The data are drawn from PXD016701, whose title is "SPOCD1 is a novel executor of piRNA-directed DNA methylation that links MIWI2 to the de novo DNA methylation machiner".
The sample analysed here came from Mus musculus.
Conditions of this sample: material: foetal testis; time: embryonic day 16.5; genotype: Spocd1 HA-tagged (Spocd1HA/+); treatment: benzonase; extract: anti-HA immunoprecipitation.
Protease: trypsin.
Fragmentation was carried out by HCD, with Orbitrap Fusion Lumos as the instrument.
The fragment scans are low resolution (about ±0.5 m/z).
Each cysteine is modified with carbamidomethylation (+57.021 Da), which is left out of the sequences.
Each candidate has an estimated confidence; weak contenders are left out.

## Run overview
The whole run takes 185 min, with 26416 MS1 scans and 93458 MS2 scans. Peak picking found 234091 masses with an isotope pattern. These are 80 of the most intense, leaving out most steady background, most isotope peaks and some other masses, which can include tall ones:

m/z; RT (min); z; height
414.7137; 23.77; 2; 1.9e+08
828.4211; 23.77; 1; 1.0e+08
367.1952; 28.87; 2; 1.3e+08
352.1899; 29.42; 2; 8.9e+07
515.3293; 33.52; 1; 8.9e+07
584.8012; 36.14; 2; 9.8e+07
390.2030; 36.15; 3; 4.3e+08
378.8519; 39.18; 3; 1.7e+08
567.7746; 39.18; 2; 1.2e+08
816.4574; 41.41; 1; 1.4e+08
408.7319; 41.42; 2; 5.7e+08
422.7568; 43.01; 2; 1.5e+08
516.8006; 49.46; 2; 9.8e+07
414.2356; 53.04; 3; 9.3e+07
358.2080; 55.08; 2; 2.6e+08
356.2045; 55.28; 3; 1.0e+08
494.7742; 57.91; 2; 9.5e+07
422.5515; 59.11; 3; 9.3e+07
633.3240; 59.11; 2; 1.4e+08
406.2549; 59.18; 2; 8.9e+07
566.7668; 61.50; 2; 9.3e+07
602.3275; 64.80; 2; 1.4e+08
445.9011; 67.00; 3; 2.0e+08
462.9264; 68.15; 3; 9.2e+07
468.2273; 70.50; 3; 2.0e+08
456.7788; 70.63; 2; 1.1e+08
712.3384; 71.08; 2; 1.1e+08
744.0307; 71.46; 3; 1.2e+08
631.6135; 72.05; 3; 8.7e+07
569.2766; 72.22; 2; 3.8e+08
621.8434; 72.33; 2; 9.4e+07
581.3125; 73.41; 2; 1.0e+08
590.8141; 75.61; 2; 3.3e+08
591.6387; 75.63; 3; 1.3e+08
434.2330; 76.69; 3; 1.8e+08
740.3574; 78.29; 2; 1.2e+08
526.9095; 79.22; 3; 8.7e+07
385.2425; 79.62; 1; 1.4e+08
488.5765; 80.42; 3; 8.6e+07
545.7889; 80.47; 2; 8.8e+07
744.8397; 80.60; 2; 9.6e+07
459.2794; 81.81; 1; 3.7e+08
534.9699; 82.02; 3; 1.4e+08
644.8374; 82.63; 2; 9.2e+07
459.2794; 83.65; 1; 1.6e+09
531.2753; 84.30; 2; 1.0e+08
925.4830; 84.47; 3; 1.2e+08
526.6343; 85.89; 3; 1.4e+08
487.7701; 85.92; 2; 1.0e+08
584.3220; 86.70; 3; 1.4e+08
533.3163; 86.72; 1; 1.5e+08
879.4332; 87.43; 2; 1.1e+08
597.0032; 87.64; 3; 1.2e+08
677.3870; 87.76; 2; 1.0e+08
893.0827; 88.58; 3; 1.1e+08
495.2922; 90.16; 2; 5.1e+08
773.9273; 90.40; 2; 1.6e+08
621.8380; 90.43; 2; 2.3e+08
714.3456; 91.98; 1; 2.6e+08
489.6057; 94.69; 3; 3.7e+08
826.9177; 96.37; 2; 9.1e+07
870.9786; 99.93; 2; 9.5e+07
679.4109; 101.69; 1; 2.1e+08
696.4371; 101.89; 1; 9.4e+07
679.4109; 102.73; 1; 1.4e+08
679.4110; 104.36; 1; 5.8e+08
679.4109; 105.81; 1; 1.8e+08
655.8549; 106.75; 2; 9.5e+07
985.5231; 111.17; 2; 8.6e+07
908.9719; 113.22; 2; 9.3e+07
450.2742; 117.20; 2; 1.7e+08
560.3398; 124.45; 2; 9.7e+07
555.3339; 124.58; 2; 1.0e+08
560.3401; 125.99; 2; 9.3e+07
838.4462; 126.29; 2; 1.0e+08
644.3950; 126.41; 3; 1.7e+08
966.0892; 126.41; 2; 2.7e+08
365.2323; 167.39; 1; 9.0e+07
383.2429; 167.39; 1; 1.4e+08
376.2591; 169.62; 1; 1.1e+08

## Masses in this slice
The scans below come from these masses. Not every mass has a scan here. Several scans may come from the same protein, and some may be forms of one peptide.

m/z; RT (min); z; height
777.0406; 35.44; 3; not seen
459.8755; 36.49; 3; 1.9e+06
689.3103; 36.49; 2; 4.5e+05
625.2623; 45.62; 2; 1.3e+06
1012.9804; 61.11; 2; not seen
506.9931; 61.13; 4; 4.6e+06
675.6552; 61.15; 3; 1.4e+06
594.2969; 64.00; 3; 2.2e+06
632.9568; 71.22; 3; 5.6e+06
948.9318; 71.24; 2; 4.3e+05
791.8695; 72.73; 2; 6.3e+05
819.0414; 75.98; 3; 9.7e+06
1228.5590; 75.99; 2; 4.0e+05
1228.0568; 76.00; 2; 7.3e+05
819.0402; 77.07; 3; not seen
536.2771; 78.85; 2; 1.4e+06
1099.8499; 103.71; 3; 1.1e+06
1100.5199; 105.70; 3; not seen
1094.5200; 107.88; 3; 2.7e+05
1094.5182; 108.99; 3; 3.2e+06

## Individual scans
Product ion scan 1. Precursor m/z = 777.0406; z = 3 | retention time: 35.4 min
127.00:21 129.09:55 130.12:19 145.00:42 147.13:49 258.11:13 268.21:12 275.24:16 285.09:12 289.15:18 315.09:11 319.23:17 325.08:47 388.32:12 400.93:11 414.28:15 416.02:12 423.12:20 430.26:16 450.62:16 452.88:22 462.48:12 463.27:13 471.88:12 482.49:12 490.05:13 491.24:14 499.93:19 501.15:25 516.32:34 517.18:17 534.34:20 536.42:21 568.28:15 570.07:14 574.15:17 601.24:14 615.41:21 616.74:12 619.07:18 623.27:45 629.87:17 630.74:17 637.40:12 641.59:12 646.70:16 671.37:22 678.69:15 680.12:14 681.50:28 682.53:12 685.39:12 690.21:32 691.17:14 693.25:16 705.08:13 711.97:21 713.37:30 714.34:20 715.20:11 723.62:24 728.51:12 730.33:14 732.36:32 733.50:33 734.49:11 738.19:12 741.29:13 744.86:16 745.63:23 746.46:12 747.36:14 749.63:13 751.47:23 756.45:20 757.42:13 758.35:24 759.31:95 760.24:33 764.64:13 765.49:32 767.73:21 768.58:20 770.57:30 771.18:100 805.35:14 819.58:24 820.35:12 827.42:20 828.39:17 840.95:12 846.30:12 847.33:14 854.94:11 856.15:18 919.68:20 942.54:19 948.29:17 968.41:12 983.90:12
Matched peaks:
ion	m/z
y1	147.13
y2	275.24
y7	690.21
y8	827.42
y9	942.54
y12^2	623.27
b4	568.28
b6	756.45
b8	968.41
b14^2	819.58
b15^2	854.94
b16^2	919.68
y1-H2O	129.09
b2 or b4^2	285.09
y7 M+1	691.17
b6 M+1	757.42
Top hit: KRPWTSPDDSSQDHAEGASKK isolated at M+2
ID confidence: confident, 99%
Source protein: SPOC domain-containing protein 1 (Spocd1, B1ASB6)

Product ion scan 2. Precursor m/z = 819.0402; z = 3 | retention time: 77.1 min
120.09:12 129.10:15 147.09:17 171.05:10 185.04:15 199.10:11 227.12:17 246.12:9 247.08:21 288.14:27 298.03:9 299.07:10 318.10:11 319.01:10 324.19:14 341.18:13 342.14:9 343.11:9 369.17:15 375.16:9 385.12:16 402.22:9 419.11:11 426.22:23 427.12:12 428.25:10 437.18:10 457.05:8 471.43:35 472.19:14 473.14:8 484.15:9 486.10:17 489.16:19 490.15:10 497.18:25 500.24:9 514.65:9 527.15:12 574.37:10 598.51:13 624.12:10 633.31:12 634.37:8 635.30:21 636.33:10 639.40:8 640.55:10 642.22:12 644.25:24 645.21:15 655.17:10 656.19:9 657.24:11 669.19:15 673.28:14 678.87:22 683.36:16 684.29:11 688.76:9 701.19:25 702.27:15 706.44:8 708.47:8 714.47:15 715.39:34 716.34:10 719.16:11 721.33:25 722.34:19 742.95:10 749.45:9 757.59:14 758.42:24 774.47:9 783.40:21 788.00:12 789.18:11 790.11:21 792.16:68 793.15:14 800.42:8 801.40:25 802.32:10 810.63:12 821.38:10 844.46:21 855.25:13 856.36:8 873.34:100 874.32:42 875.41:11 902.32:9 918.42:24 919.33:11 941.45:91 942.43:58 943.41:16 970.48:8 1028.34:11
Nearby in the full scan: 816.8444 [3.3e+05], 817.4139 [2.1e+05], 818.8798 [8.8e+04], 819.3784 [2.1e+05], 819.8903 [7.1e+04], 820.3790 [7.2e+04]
Matched peaks:
ion	m/z
y3	369.17
y4	426.22
y5	497.18
y6	644.25
y7	715.39
y8	844.46
y9	941.45
y9^2	471.43
y10	1028.34
y15^2	792.16
b4	489.16
b6	701.19
b7	758.42
b8	873.34
b9	970.48
b12^2	678.87
b13^2	714.47
immonium F	120.09
y7 M+1	716.34
b8 M+1	874.32
y9 M+1	942.43
Top hit: FGQRPDGDPPECASPEAFAGPPR
ID confidence: confident, 99%
Source protein: SPOC domain-containing protein 1 (Spocd1, B1ASB6)

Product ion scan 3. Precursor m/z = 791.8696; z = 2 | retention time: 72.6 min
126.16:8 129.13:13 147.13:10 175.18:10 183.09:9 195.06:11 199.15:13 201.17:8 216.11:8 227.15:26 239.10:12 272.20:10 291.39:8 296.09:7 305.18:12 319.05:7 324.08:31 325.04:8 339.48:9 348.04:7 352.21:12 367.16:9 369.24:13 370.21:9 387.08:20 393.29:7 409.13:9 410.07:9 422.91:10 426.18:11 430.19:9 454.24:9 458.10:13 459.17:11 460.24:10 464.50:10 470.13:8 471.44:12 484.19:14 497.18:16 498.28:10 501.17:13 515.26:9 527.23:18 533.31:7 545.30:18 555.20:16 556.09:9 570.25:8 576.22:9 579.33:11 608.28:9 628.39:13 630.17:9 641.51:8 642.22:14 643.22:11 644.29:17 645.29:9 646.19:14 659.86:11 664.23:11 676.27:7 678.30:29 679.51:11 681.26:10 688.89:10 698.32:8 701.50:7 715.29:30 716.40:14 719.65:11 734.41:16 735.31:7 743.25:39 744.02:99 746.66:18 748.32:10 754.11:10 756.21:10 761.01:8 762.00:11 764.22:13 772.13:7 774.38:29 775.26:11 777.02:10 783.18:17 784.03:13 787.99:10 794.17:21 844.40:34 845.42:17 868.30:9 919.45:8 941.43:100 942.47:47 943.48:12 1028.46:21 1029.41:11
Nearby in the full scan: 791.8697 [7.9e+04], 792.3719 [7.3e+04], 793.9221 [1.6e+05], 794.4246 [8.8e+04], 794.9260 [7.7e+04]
Compared with scan 2, this peptide measures about 872.37 Da lighter. Recurring here: scan 2's y3, y4, y5, y6, y7, y8, y9 and y10.
Matched peaks:
ion	m/z
y1	175.18
y2	272.20
y3	369.24
y4	426.18
y5	497.18
y6	644.29
y7	715.29
y8	844.40
y9	941.43
y10	1028.46
y14^2	743.25
b2	195.06
b3	324.08
b4	484.19
b5	555.20
b6	642.22
b8	868.30
y4-NH3	409.13
y7-NH3	698.32
a3	296.09
y6 M+1	645.29
y7 M+1	716.40
y8 M+1	845.42
y9 M+1	942.47
y10 M+1	1029.41
Top hit: PPECASPEAFAGPPR
ID confidence: confident, 99%
Source protein: SPOC domain-containing protein 1 (Spocd1, B1ASB6)

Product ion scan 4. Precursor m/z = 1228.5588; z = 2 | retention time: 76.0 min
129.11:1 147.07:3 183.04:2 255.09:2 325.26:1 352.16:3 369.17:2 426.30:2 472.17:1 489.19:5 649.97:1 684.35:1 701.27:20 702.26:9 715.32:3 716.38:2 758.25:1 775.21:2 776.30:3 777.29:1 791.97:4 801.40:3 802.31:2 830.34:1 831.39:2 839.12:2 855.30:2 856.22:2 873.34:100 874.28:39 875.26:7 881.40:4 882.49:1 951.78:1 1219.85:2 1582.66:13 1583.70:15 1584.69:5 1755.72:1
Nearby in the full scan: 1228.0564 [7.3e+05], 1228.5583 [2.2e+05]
Matched peaks:
ion	m/z
y3	369.17
y4	426.30
y7	715.32
y15	1582.66
y15^2	791.97
b4	489.19
b6	701.27
b8	873.34
y3-NH3	352.16
b4-NH3	472.17
b8-H2O	855.30
a15	1583.70
b6 M+1	702.26
b8 M+1	874.28
Top hit: FGQRPDGDPPECASPEAFAGPPR isolated at M+1
ID confidence: fairly confident, 90%
Source protein: SPOC domain-containing protein 1 (Spocd1, B1ASB6)

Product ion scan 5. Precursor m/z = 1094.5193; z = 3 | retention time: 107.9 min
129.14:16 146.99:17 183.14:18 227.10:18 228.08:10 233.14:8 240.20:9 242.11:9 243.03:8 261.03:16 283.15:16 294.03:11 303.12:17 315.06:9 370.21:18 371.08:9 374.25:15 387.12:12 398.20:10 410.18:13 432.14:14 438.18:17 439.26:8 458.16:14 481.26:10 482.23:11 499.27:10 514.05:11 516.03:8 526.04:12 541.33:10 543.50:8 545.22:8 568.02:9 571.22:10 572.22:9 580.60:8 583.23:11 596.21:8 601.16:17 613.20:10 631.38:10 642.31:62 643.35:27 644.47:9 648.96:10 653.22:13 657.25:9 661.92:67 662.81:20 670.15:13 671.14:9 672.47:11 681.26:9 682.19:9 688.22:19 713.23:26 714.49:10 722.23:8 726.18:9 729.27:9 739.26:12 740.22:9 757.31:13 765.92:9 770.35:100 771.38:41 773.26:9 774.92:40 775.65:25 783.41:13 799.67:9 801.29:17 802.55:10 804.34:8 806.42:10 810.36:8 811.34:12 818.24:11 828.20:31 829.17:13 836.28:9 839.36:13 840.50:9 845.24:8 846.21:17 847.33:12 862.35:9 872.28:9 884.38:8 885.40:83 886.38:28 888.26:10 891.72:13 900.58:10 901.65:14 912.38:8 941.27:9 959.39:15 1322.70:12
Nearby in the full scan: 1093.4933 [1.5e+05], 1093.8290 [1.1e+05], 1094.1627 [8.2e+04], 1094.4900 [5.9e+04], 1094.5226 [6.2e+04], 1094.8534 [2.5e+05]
Matched peaks:
ion	m/z
y2	303.12
y3	432.14
y4	545.22
y5	642.31
y7	770.35
y8	885.40
y13	1322.70
y13^2	661.92
y15^2	774.92
y17^2	862.35
b2	261.03
b6	688.22
b7	801.29
b8	888.26
b9	959.39
b5-H2O or y12^2	613.20
y5 M+1	643.35
y7 M+1	771.38
y8 M+1	886.38
Top hit: MELEQGLSAPANSCASSPEPLGGLDGAPLEQR
ID confidence: confident, 99%
Source protein: SPOC domain-containing protein 1 (Spocd1, B1ASB6)

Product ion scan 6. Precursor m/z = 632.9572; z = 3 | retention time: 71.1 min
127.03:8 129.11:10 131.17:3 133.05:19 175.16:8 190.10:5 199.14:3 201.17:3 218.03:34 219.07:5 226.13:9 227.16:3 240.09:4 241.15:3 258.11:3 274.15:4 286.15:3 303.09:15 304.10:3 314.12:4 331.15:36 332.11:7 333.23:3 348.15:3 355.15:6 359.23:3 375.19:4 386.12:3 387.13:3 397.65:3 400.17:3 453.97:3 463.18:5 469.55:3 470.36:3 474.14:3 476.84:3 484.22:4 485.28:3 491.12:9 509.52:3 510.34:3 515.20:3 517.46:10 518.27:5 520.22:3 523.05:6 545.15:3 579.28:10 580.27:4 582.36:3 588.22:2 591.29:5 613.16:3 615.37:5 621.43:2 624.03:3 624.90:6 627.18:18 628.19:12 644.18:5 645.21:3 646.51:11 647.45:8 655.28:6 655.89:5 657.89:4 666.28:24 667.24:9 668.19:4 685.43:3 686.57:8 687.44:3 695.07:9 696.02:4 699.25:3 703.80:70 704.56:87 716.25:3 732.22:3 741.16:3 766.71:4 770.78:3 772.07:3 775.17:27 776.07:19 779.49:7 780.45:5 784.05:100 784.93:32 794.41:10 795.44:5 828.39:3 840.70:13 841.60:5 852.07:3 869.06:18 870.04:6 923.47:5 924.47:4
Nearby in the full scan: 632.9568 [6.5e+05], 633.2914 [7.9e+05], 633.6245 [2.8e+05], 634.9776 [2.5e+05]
Matched peaks:
ion	m/z
y1	175.16
y3	375.19
y5	579.28
y6	666.28
y7	794.41
y8	923.47
y10^2	591.29
y12^2	703.80
y13^2	784.05
y14^2	840.70
y15^2	869.06
b2	218.03
b3	331.15
b4	491.12
b5	588.22
b6	716.25
y11-H2O^2	646.51
b6-NH3	699.25
a1	133.05
a3	303.09
prec-H2O^3	627.18
y5 M+1	580.27
y6 M+1	667.24
y7 M+1	795.44
y8 M+1	924.47
Top hit: CGICPQEEEKSGFSLR
ID confidence: confident, 99%
Source protein: SPOC domain-containing protein 1 (Spocd1, B1ASB6)

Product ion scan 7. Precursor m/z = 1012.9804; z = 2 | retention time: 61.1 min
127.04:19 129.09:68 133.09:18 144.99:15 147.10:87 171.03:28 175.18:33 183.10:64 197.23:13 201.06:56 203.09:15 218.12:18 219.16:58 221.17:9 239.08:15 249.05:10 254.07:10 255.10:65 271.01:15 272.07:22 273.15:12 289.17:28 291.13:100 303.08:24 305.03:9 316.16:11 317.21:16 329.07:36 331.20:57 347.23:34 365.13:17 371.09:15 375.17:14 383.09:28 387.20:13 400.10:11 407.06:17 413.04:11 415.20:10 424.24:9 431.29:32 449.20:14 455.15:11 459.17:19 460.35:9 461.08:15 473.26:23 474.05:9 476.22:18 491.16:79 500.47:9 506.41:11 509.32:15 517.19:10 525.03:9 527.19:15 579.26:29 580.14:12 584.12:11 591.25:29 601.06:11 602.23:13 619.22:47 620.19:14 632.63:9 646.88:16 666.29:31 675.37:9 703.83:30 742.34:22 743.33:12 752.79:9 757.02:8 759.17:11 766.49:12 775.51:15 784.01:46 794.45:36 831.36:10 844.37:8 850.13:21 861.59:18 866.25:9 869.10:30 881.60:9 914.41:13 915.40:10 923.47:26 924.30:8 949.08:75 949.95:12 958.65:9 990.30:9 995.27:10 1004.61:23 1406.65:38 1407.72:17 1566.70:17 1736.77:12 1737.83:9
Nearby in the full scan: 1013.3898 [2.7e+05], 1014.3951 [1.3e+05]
Relative to scan 6, this peptide measures about 128.10 Da heavier. Recurring here: that scan's y3, y5, y6, y7, y8, y12^2, y13^2 and y15^2. Moved by the same mass: scan 6's b3 to 459.17 (b4 here), b4 to 619.22 (b5 here), b6 to 844.37 (b7 here).
Matched peaks:
ion	m/z
y1	175.18
y3	375.17
y5	579.26
y6	666.29
y7	794.45
y8	923.47
y12	1406.65
y12^2	703.83
y13	1566.70
y13^2	784.01
y15	1736.77
y15^2	869.10
y16^2	949.08
b2	289.17
b4	459.17
b5	619.22
b7	844.37
b2-H2O	271.01
b2-NH3	272.07
b3-NH3	329.07
b5-NH3	602.23
a4	431.29
a5 or y10^2	591.25
y5 M+1	580.14
b5 M+1	620.19
y8 M+1	924.30
y12 M+1	1407.72
y15 M+1	1737.83
Top hit: KCGICPQEEEKSGFSLR
ID confidence: confident, 99%
Source protein: SPOC domain-containing protein 1 (Spocd1, B1ASB6)

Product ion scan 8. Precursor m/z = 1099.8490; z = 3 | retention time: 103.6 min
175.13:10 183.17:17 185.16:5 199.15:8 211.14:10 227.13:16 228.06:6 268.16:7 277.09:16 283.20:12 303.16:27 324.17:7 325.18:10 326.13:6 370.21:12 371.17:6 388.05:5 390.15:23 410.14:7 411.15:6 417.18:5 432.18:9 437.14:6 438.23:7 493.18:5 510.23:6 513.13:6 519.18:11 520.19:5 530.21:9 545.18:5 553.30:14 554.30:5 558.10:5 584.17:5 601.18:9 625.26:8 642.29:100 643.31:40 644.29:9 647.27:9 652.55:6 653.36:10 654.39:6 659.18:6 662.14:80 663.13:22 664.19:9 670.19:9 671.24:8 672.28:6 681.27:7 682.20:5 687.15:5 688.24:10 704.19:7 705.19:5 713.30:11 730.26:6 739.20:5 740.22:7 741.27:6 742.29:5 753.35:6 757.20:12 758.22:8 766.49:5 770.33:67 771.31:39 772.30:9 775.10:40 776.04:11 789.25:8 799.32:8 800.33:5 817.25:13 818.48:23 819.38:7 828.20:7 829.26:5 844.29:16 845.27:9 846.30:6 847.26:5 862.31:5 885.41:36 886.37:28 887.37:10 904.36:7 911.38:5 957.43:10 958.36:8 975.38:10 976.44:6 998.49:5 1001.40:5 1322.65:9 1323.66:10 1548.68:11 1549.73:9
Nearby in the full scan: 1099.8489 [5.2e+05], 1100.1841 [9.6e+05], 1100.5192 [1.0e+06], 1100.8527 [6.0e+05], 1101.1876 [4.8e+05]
Against scan 5, this peptide measures about 15.99 Da heavier. Shared peaks include that scan's y3, y4, y5, y7, y8, y13, y13^2 and y15^2. Shifted by that mass: that scan's b2 to 277.09, b6 to 704.19, b7 to 817.25, b8 to 904.36, b9 to 975.38.
Matched peaks:
ion	m/z
y1	175.13
y2	303.16
y3	432.18
y4	545.18
y5	642.29
y6	713.30
y7	770.33
y8	885.41
y9	998.49
y13	1322.65
y13^2	662.14
y15	1548.68
y15^2	775.10
y16^2	818.48
b2	277.09
b3	390.15
b4	519.18
b5	647.27
b6	704.19
b7	817.25
b8	904.36
b9	975.38
y5-NH3	625.26
y7-NH3	753.35
b6-NH3	687.15
b7-H2O	799.32
b9-H2O	957.43
y5 M+1	643.31
y7 M+1	771.31
b9 M+1	976.44
y15 M+1	1549.73
Top hit: M(ox)ELEQGLSAPANSCASSPEPLGGLDGAPLEQR
ID confidence: confident, 99%
Source protein: SPOC domain-containing protein 1 (Spocd1, B1ASB6)

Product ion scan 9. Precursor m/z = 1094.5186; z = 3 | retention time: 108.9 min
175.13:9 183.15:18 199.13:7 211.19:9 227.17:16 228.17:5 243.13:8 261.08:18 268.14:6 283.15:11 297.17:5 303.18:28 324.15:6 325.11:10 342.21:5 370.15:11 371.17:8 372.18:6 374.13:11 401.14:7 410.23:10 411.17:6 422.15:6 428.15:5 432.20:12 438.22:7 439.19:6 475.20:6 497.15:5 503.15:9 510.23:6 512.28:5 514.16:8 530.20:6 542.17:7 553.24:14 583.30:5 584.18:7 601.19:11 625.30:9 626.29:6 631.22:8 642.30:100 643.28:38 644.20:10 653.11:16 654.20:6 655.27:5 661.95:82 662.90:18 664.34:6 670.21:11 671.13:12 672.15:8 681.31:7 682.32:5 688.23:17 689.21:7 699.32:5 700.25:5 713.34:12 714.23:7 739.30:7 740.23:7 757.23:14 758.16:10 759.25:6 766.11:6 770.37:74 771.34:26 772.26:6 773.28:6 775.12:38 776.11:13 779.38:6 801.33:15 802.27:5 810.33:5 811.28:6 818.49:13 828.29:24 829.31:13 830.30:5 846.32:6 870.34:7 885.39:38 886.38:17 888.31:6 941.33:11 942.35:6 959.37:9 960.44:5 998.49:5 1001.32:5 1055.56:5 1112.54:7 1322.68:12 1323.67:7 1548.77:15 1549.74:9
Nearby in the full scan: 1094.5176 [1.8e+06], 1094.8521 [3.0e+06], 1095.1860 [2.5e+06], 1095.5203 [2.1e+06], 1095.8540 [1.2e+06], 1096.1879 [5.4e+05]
Same precursor as scan 5. Recurring here: scan 5's y2, y3, y5, y7, y8, y13, y13^2 and y15^2.
Matched peaks:
ion	m/z
y1	175.13
y2	303.18
y3	432.20
y5	642.30
y6	713.34
y7	770.37
y8	885.39
y9	998.49
y10	1055.56
y11	1112.54
y13	1322.68
y13^2	661.95
y15	1548.77
y15^2	775.12
y16^2	818.49
b2	261.08
b3	374.13
b4	503.15
b5	631.22
b6	688.23
b7	801.33
b9	959.37
y5-NH3	625.30
b6-H2O	670.21
b6-NH3	671.13
b8-H2O	870.34
b9-H2O	941.33
a4	475.20
y5 M+1	643.28
b6 M+1	689.21
y6 M+1	714.23
y7 M+1	771.34
b7 M+1	802.27
y8 M+1	886.38
b9 M+1	960.44
y13 M+1	1323.67
y15 M+1	1549.74
Top hit: MELEQGLSAPANSCASSPEPLGGLDGAPLEQR
ID confidence: confident, 99%
Source protein: SPOC domain-containing protein 1 (Spocd1, B1ASB6)

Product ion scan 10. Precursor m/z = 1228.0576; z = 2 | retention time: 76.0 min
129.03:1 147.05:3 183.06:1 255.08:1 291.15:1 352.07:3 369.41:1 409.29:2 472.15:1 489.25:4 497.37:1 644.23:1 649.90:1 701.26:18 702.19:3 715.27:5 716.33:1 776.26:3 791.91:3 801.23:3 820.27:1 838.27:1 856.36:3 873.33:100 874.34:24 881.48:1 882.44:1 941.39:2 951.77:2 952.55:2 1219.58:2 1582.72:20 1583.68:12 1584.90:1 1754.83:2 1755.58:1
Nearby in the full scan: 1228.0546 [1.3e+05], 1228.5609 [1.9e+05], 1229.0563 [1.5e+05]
The same neutral mass as scan 2, at another charge. Recurring here: that scan's b4, b6, b8, y6, y7, y9 and y15^2.
Matched peaks:
ion	m/z
y6	644.23
y7	715.27
y9	941.39
y15	1582.72
y15^2	791.91
b4	489.25
b6	701.26
b8	873.33
y3-NH3	352.07
b4-NH3	472.15
b8-NH3	856.36
b6 M+1	702.19
y7 M+1	716.33
b8 M+1	874.34
y15 M+1	1583.68
Top hit: FGQRPDGDPPECASPEAFAGPPR
ID confidence: fairly confident, 90%
Source protein: SPOC domain-containing protein 1 (Spocd1, B1ASB6)

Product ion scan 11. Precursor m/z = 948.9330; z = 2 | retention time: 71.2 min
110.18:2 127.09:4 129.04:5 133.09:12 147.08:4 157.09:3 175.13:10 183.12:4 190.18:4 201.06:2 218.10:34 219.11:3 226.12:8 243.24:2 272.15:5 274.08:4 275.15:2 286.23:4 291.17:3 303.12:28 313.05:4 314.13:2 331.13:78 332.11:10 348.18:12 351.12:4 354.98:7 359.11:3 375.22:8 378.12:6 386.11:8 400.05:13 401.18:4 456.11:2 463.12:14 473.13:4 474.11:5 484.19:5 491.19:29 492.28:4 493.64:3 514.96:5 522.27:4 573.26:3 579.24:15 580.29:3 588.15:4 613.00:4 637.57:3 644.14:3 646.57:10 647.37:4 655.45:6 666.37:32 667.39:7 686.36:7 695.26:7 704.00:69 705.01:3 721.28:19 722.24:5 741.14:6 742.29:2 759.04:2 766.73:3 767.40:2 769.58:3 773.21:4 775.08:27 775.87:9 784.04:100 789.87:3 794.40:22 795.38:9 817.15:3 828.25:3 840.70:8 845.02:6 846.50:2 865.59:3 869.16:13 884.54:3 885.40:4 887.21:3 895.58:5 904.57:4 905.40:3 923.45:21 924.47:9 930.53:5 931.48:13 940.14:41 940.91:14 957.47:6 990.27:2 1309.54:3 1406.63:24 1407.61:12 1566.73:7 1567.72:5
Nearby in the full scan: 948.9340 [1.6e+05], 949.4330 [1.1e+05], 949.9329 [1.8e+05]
The same neutral mass as scan 6, in a different charge state and at about the same time. Shared peaks include that scan's y5, y6, y7, y8, y12^2, y13^2, y14^2 and y15^2.
Matched peaks:
ion	m/z
y1	175.13
y3	375.22
y4	522.27
y5	579.24
y6	666.37
y7	794.40
y8	923.45
y11	1309.54
y11^2	655.45
y12	1406.63
y12^2	704.00
y13	1566.73
y13^2	784.04
y14^2	840.70
y15^2	869.16
b2	218.10
b3	331.13
b4	491.19
b5	588.15
y1-H2O	157.09
y11-H2O^2	646.57
y13-H2O^2	775.08
b3-H2O	313.05
b4-H2O	473.13
b7-NH3	828.25
a1	133.09
a2	190.18
a3	303.12
a4	463.12
prec-H2O^2	940.14
b4 M+1	492.28
y5 M+1	580.29
y6 M+1	667.39
y7 M+1	795.38
y8 M+1	924.47
y12 M+1	1407.61
y13 M+1	1567.72
Top hit: CGICPQEEEKSGFSLR
ID confidence: confident, 99%
Source protein: SPOC domain-containing protein 1 (Spocd1, B1ASB6)

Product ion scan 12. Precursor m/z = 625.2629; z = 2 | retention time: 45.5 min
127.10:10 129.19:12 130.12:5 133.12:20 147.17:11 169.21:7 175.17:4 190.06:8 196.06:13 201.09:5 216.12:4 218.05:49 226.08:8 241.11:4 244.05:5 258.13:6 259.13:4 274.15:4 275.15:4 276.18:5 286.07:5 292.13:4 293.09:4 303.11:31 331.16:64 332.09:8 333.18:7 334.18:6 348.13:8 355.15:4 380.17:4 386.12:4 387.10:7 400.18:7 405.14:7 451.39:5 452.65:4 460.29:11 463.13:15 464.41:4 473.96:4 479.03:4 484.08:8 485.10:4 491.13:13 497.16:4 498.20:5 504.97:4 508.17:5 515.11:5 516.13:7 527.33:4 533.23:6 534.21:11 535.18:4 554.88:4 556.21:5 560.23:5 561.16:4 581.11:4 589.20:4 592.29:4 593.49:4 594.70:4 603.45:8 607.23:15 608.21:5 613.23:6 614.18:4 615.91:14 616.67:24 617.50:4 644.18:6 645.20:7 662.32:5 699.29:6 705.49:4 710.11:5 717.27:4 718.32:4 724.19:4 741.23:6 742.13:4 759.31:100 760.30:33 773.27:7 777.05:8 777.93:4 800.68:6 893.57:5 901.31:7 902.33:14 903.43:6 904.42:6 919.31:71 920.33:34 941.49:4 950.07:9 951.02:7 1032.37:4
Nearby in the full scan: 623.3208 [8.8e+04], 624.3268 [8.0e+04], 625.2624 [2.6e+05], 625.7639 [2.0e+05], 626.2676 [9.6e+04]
Relative to scan 6, the neutral mass is about 647.34 Da lighter. The peaks in common include that scan's b2, b3 and b4. Moved by the same mass, divided by the ion's charge: scan 6's y7 to 147.17 (y1 here), y8 to 276.18 (y2 here), y13^2 to 460.29 (y7^2 here).
Matched peaks:
ion	m/z
y1	147.17
y2	276.18
y3	405.14
y4	534.21
y5	662.32
y6	759.31
y7	919.31
y7^2	460.29
y8	1032.37
b2	218.05
b3	331.16
b4	491.13
y1-H2O	129.19
y2-H2O	258.13
y5-NH3	645.20
y7-H2O	901.31
y7-NH3	902.33
b6-NH3	699.29
a1	133.12
a2	190.06
a3	303.11
a4	463.13
y4 M+1	535.18
y6 M+1	760.30
y7-NH3 M+1	903.43
y7 M+1	920.33
Top hit: CGICPQEEEK
ID confidence: confident, 99%
Source protein: SPOC domain-containing protein 1 (Spocd1, B1ASB6)

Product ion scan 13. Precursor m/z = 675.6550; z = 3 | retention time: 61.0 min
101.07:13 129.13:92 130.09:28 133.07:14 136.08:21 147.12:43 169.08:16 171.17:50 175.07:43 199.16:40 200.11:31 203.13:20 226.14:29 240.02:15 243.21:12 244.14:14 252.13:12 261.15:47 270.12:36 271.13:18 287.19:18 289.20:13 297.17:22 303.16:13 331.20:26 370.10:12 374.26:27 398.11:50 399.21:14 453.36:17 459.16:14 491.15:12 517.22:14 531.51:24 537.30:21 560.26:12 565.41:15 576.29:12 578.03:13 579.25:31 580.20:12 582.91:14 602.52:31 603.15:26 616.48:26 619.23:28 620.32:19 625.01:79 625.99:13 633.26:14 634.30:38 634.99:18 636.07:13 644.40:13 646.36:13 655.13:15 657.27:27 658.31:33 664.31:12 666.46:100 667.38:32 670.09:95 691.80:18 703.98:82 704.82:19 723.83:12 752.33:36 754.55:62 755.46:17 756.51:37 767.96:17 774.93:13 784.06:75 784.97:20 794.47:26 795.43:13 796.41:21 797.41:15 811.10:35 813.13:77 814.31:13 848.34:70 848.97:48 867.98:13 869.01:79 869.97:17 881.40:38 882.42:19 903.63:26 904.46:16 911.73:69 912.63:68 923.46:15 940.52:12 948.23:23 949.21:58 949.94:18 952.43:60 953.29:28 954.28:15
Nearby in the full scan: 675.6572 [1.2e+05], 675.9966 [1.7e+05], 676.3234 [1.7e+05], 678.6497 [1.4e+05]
The same neutral mass as scan 7, at another charge and at about the same time. Recurring here: that scan's y5, y6, y7, y8, y12^2, y13^2, y15^2 and y16^2.
Matched peaks:
ion	m/z
y1	175.07
y5	579.25
y6	666.46
y7	794.47
y8	923.46
y12^2	703.98
y13^2	784.06
y15^2	869.01
y16^2	949.21
b2	289.20
b4	459.16
b5	619.23
b10^2	616.48
b12^2	723.83
b13^2	752.33
y2-H2O	270.12
a1	101.07
a2	261.15
y5 M+1	580.20
y6 M+1	667.38
y7 M+1	795.43
Top hit: KCGICPQEEEKSGFSLR
ID confidence: confident, 99%
Source protein: SPOC domain-containing protein 1 (Spocd1, B1ASB6)

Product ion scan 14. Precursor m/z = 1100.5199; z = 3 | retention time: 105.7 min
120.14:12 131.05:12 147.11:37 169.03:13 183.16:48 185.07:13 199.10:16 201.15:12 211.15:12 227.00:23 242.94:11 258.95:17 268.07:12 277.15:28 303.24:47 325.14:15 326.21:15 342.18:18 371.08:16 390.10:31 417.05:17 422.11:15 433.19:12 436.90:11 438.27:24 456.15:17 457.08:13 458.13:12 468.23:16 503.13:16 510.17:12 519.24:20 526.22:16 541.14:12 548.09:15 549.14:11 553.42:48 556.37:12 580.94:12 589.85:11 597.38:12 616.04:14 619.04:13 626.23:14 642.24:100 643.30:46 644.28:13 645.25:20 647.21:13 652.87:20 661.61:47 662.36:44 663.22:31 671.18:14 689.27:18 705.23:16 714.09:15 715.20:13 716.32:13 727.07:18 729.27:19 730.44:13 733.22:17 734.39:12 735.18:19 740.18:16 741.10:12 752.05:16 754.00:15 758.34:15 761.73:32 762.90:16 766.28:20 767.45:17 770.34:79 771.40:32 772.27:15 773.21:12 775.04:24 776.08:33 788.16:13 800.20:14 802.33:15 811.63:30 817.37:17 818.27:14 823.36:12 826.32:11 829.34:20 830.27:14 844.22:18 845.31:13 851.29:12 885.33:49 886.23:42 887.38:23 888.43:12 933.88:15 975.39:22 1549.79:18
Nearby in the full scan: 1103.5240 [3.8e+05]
Matched peaks:
ion	m/z
y2	303.24
y5	642.24
y7	770.34
y8	885.33
y15^2	775.04
b2	277.15
b3	390.10
b4	519.24
b5	647.21
b7	817.37
b9	975.39
y5 M+1	643.30
y7 M+1	771.40
Top hit: M(ox)ELEQGLSAPANSCASSPEPLGGLDGAPLEQR isolated at M+2
ID confidence: fairly confident, 90%
Source protein: SPOC domain-containing protein 1 (Spocd1, B1ASB6)

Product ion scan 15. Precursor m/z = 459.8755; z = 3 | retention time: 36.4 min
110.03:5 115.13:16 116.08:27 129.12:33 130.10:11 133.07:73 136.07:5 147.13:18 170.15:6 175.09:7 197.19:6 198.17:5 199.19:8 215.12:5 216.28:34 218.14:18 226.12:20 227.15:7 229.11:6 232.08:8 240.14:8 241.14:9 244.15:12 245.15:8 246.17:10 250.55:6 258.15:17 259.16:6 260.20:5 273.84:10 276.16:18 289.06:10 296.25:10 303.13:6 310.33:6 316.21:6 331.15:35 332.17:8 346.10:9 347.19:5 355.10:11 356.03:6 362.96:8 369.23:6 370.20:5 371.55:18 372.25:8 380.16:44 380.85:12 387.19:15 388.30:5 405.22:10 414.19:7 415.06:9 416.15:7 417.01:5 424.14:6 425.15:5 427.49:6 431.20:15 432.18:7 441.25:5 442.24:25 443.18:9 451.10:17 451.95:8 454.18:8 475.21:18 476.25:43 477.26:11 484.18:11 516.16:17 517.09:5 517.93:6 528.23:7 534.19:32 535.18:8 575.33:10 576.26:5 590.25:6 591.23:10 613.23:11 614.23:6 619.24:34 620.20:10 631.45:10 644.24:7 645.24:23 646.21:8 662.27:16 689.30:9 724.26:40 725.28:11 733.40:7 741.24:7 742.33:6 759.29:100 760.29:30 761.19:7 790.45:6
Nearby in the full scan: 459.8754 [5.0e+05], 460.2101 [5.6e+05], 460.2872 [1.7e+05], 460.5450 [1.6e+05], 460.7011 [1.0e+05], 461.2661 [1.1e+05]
Against scan 12, this peptide measures about 128.09 Da heavier. Shared peaks include scan 12's y1, y2, y3, y4, y5 and y6. Shifted by that mass: scan 12's b2 to 346.10 (b3 here), b4 to 619.24 (b5 here).
Matched peaks:
ion	m/z
y1	147.13
y2	276.16
y3	405.22
y4	534.19
y5	662.27
y6	759.29
y6^2	380.16
b2	289.06
b3	346.10
b5	619.24
y1-H2O	129.12
y2-H2O	258.15
y3-H2O	387.19
y4-H2O	516.16
b4-H2O	441.25
a4	431.20
y3-H2O M+1	388.30
y4-H2O M+1	517.09
y4 M+1	535.18
b5 M+1	620.20
y6 M+1	760.29
Top hit: KCGICPQEEEK
ID confidence: confident, 99%
Source protein: SPOC domain-containing protein 1 (Spocd1, B1ASB6)

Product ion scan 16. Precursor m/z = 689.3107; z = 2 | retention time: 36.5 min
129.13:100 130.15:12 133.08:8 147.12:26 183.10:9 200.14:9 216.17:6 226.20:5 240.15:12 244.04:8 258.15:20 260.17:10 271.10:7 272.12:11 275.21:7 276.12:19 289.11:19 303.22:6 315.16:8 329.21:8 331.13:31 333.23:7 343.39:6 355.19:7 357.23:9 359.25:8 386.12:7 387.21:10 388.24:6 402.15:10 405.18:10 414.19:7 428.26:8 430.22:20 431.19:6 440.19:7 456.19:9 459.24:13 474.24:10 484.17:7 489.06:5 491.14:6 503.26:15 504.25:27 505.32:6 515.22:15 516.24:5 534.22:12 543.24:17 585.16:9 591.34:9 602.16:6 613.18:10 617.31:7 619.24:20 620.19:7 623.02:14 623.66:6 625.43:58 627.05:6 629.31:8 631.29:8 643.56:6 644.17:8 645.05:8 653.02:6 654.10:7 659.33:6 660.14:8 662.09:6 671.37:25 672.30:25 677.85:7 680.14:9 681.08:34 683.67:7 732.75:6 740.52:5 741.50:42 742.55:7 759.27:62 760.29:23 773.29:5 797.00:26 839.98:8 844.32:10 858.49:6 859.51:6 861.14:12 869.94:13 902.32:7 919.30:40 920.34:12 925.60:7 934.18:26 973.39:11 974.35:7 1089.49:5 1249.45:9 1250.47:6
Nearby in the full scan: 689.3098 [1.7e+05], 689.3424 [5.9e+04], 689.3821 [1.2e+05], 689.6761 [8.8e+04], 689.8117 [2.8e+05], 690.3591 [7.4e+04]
The same neutral mass as scan 15, at another charge and at about the same time. Recurring here: scan 15's b2, b5, y1, y2, y3, y4 and y6.
Matched peaks:
ion	m/z
y1	147.12
y2	276.12
y3	405.18
y4	534.22
y6	759.27
y7	919.30
y9	1089.49
y10	1249.45
y10^2	625.43
b2	289.11
b4	459.24
b5	619.24
b7	844.32
b8	973.39
y1-H2O	129.13
y2-H2O	258.15
y3-H2O	387.21
y5-H2O	644.17
y7-NH3	902.32
b2-H2O	271.10
b2-NH3	272.12
b3-NH3	329.21
b5-NH3	602.16
prec-H2O^2	680.14
prec-NH3^2	681.08
b5 M+1	620.19
y6 M+1	760.29
y7 M+1	920.34
b8 M+1	974.35
y10 M+1	1250.47
Top hit: KCGICPQEEEK
ID confidence: confident, 99%
Source protein: SPOC domain-containing protein 1 (Spocd1, B1ASB6)

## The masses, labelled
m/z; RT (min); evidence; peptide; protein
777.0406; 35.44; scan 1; KRPWTSPDDSSQDHAEGASKK isolated at M+2; Spocd1
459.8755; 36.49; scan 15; KCGICPQEEEK; Spocd1
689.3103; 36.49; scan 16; KCGICPQEEEK; Spocd1
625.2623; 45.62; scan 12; CGICPQEEEK; Spocd1
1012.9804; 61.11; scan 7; KCGICPQEEEKSGFSLR; Spocd1
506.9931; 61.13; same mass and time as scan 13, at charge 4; KCGICPQEEEKSGFSLR; Spocd1
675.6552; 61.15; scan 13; KCGICPQEEEKSGFSLR; Spocd1
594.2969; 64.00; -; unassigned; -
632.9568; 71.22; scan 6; CGICPQEEEKSGFSLR; Spocd1
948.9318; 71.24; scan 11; CGICPQEEEKSGFSLR; Spocd1
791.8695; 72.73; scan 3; PPECASPEAFAGPPR; Spocd1
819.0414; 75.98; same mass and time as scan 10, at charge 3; FGQRPDGDPPECASPEAFAGPPR; Spocd1
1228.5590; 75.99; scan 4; FGQRPDGDPPECASPEAFAGPPR isolated at M+1; Spocd1
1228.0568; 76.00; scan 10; FGQRPDGDPPECASPEAFAGPPR; Spocd1
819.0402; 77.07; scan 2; FGQRPDGDPPECASPEAFAGPPR; Spocd1
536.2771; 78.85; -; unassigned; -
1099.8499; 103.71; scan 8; M(ox)ELEQGLSAPANSCASSPEPLGGLDGAPLEQR; Spocd1
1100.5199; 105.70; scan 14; M(ox)ELEQGLSAPANSCASSPEPLGGLDGAPLEQR isolated at M+2; Spocd1
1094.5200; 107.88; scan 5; MELEQGLSAPANSCASSPEPLGGLDGAPLEQR; Spocd1
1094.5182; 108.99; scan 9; MELEQGLSAPANSCASSPEPLGGLDGAPLEQR; Spocd1

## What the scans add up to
- Scans 1, 2, 3, 4, 5, 6, 7, 8, 9, 10, 11, 12, 13, 14, 15 and 16: 8 peptides of SPOC domain-containing protein 1 (Spocd1, B1ASB6). These scans cover residues 106-145, 256-287 and 294-314 of its 1015 residues.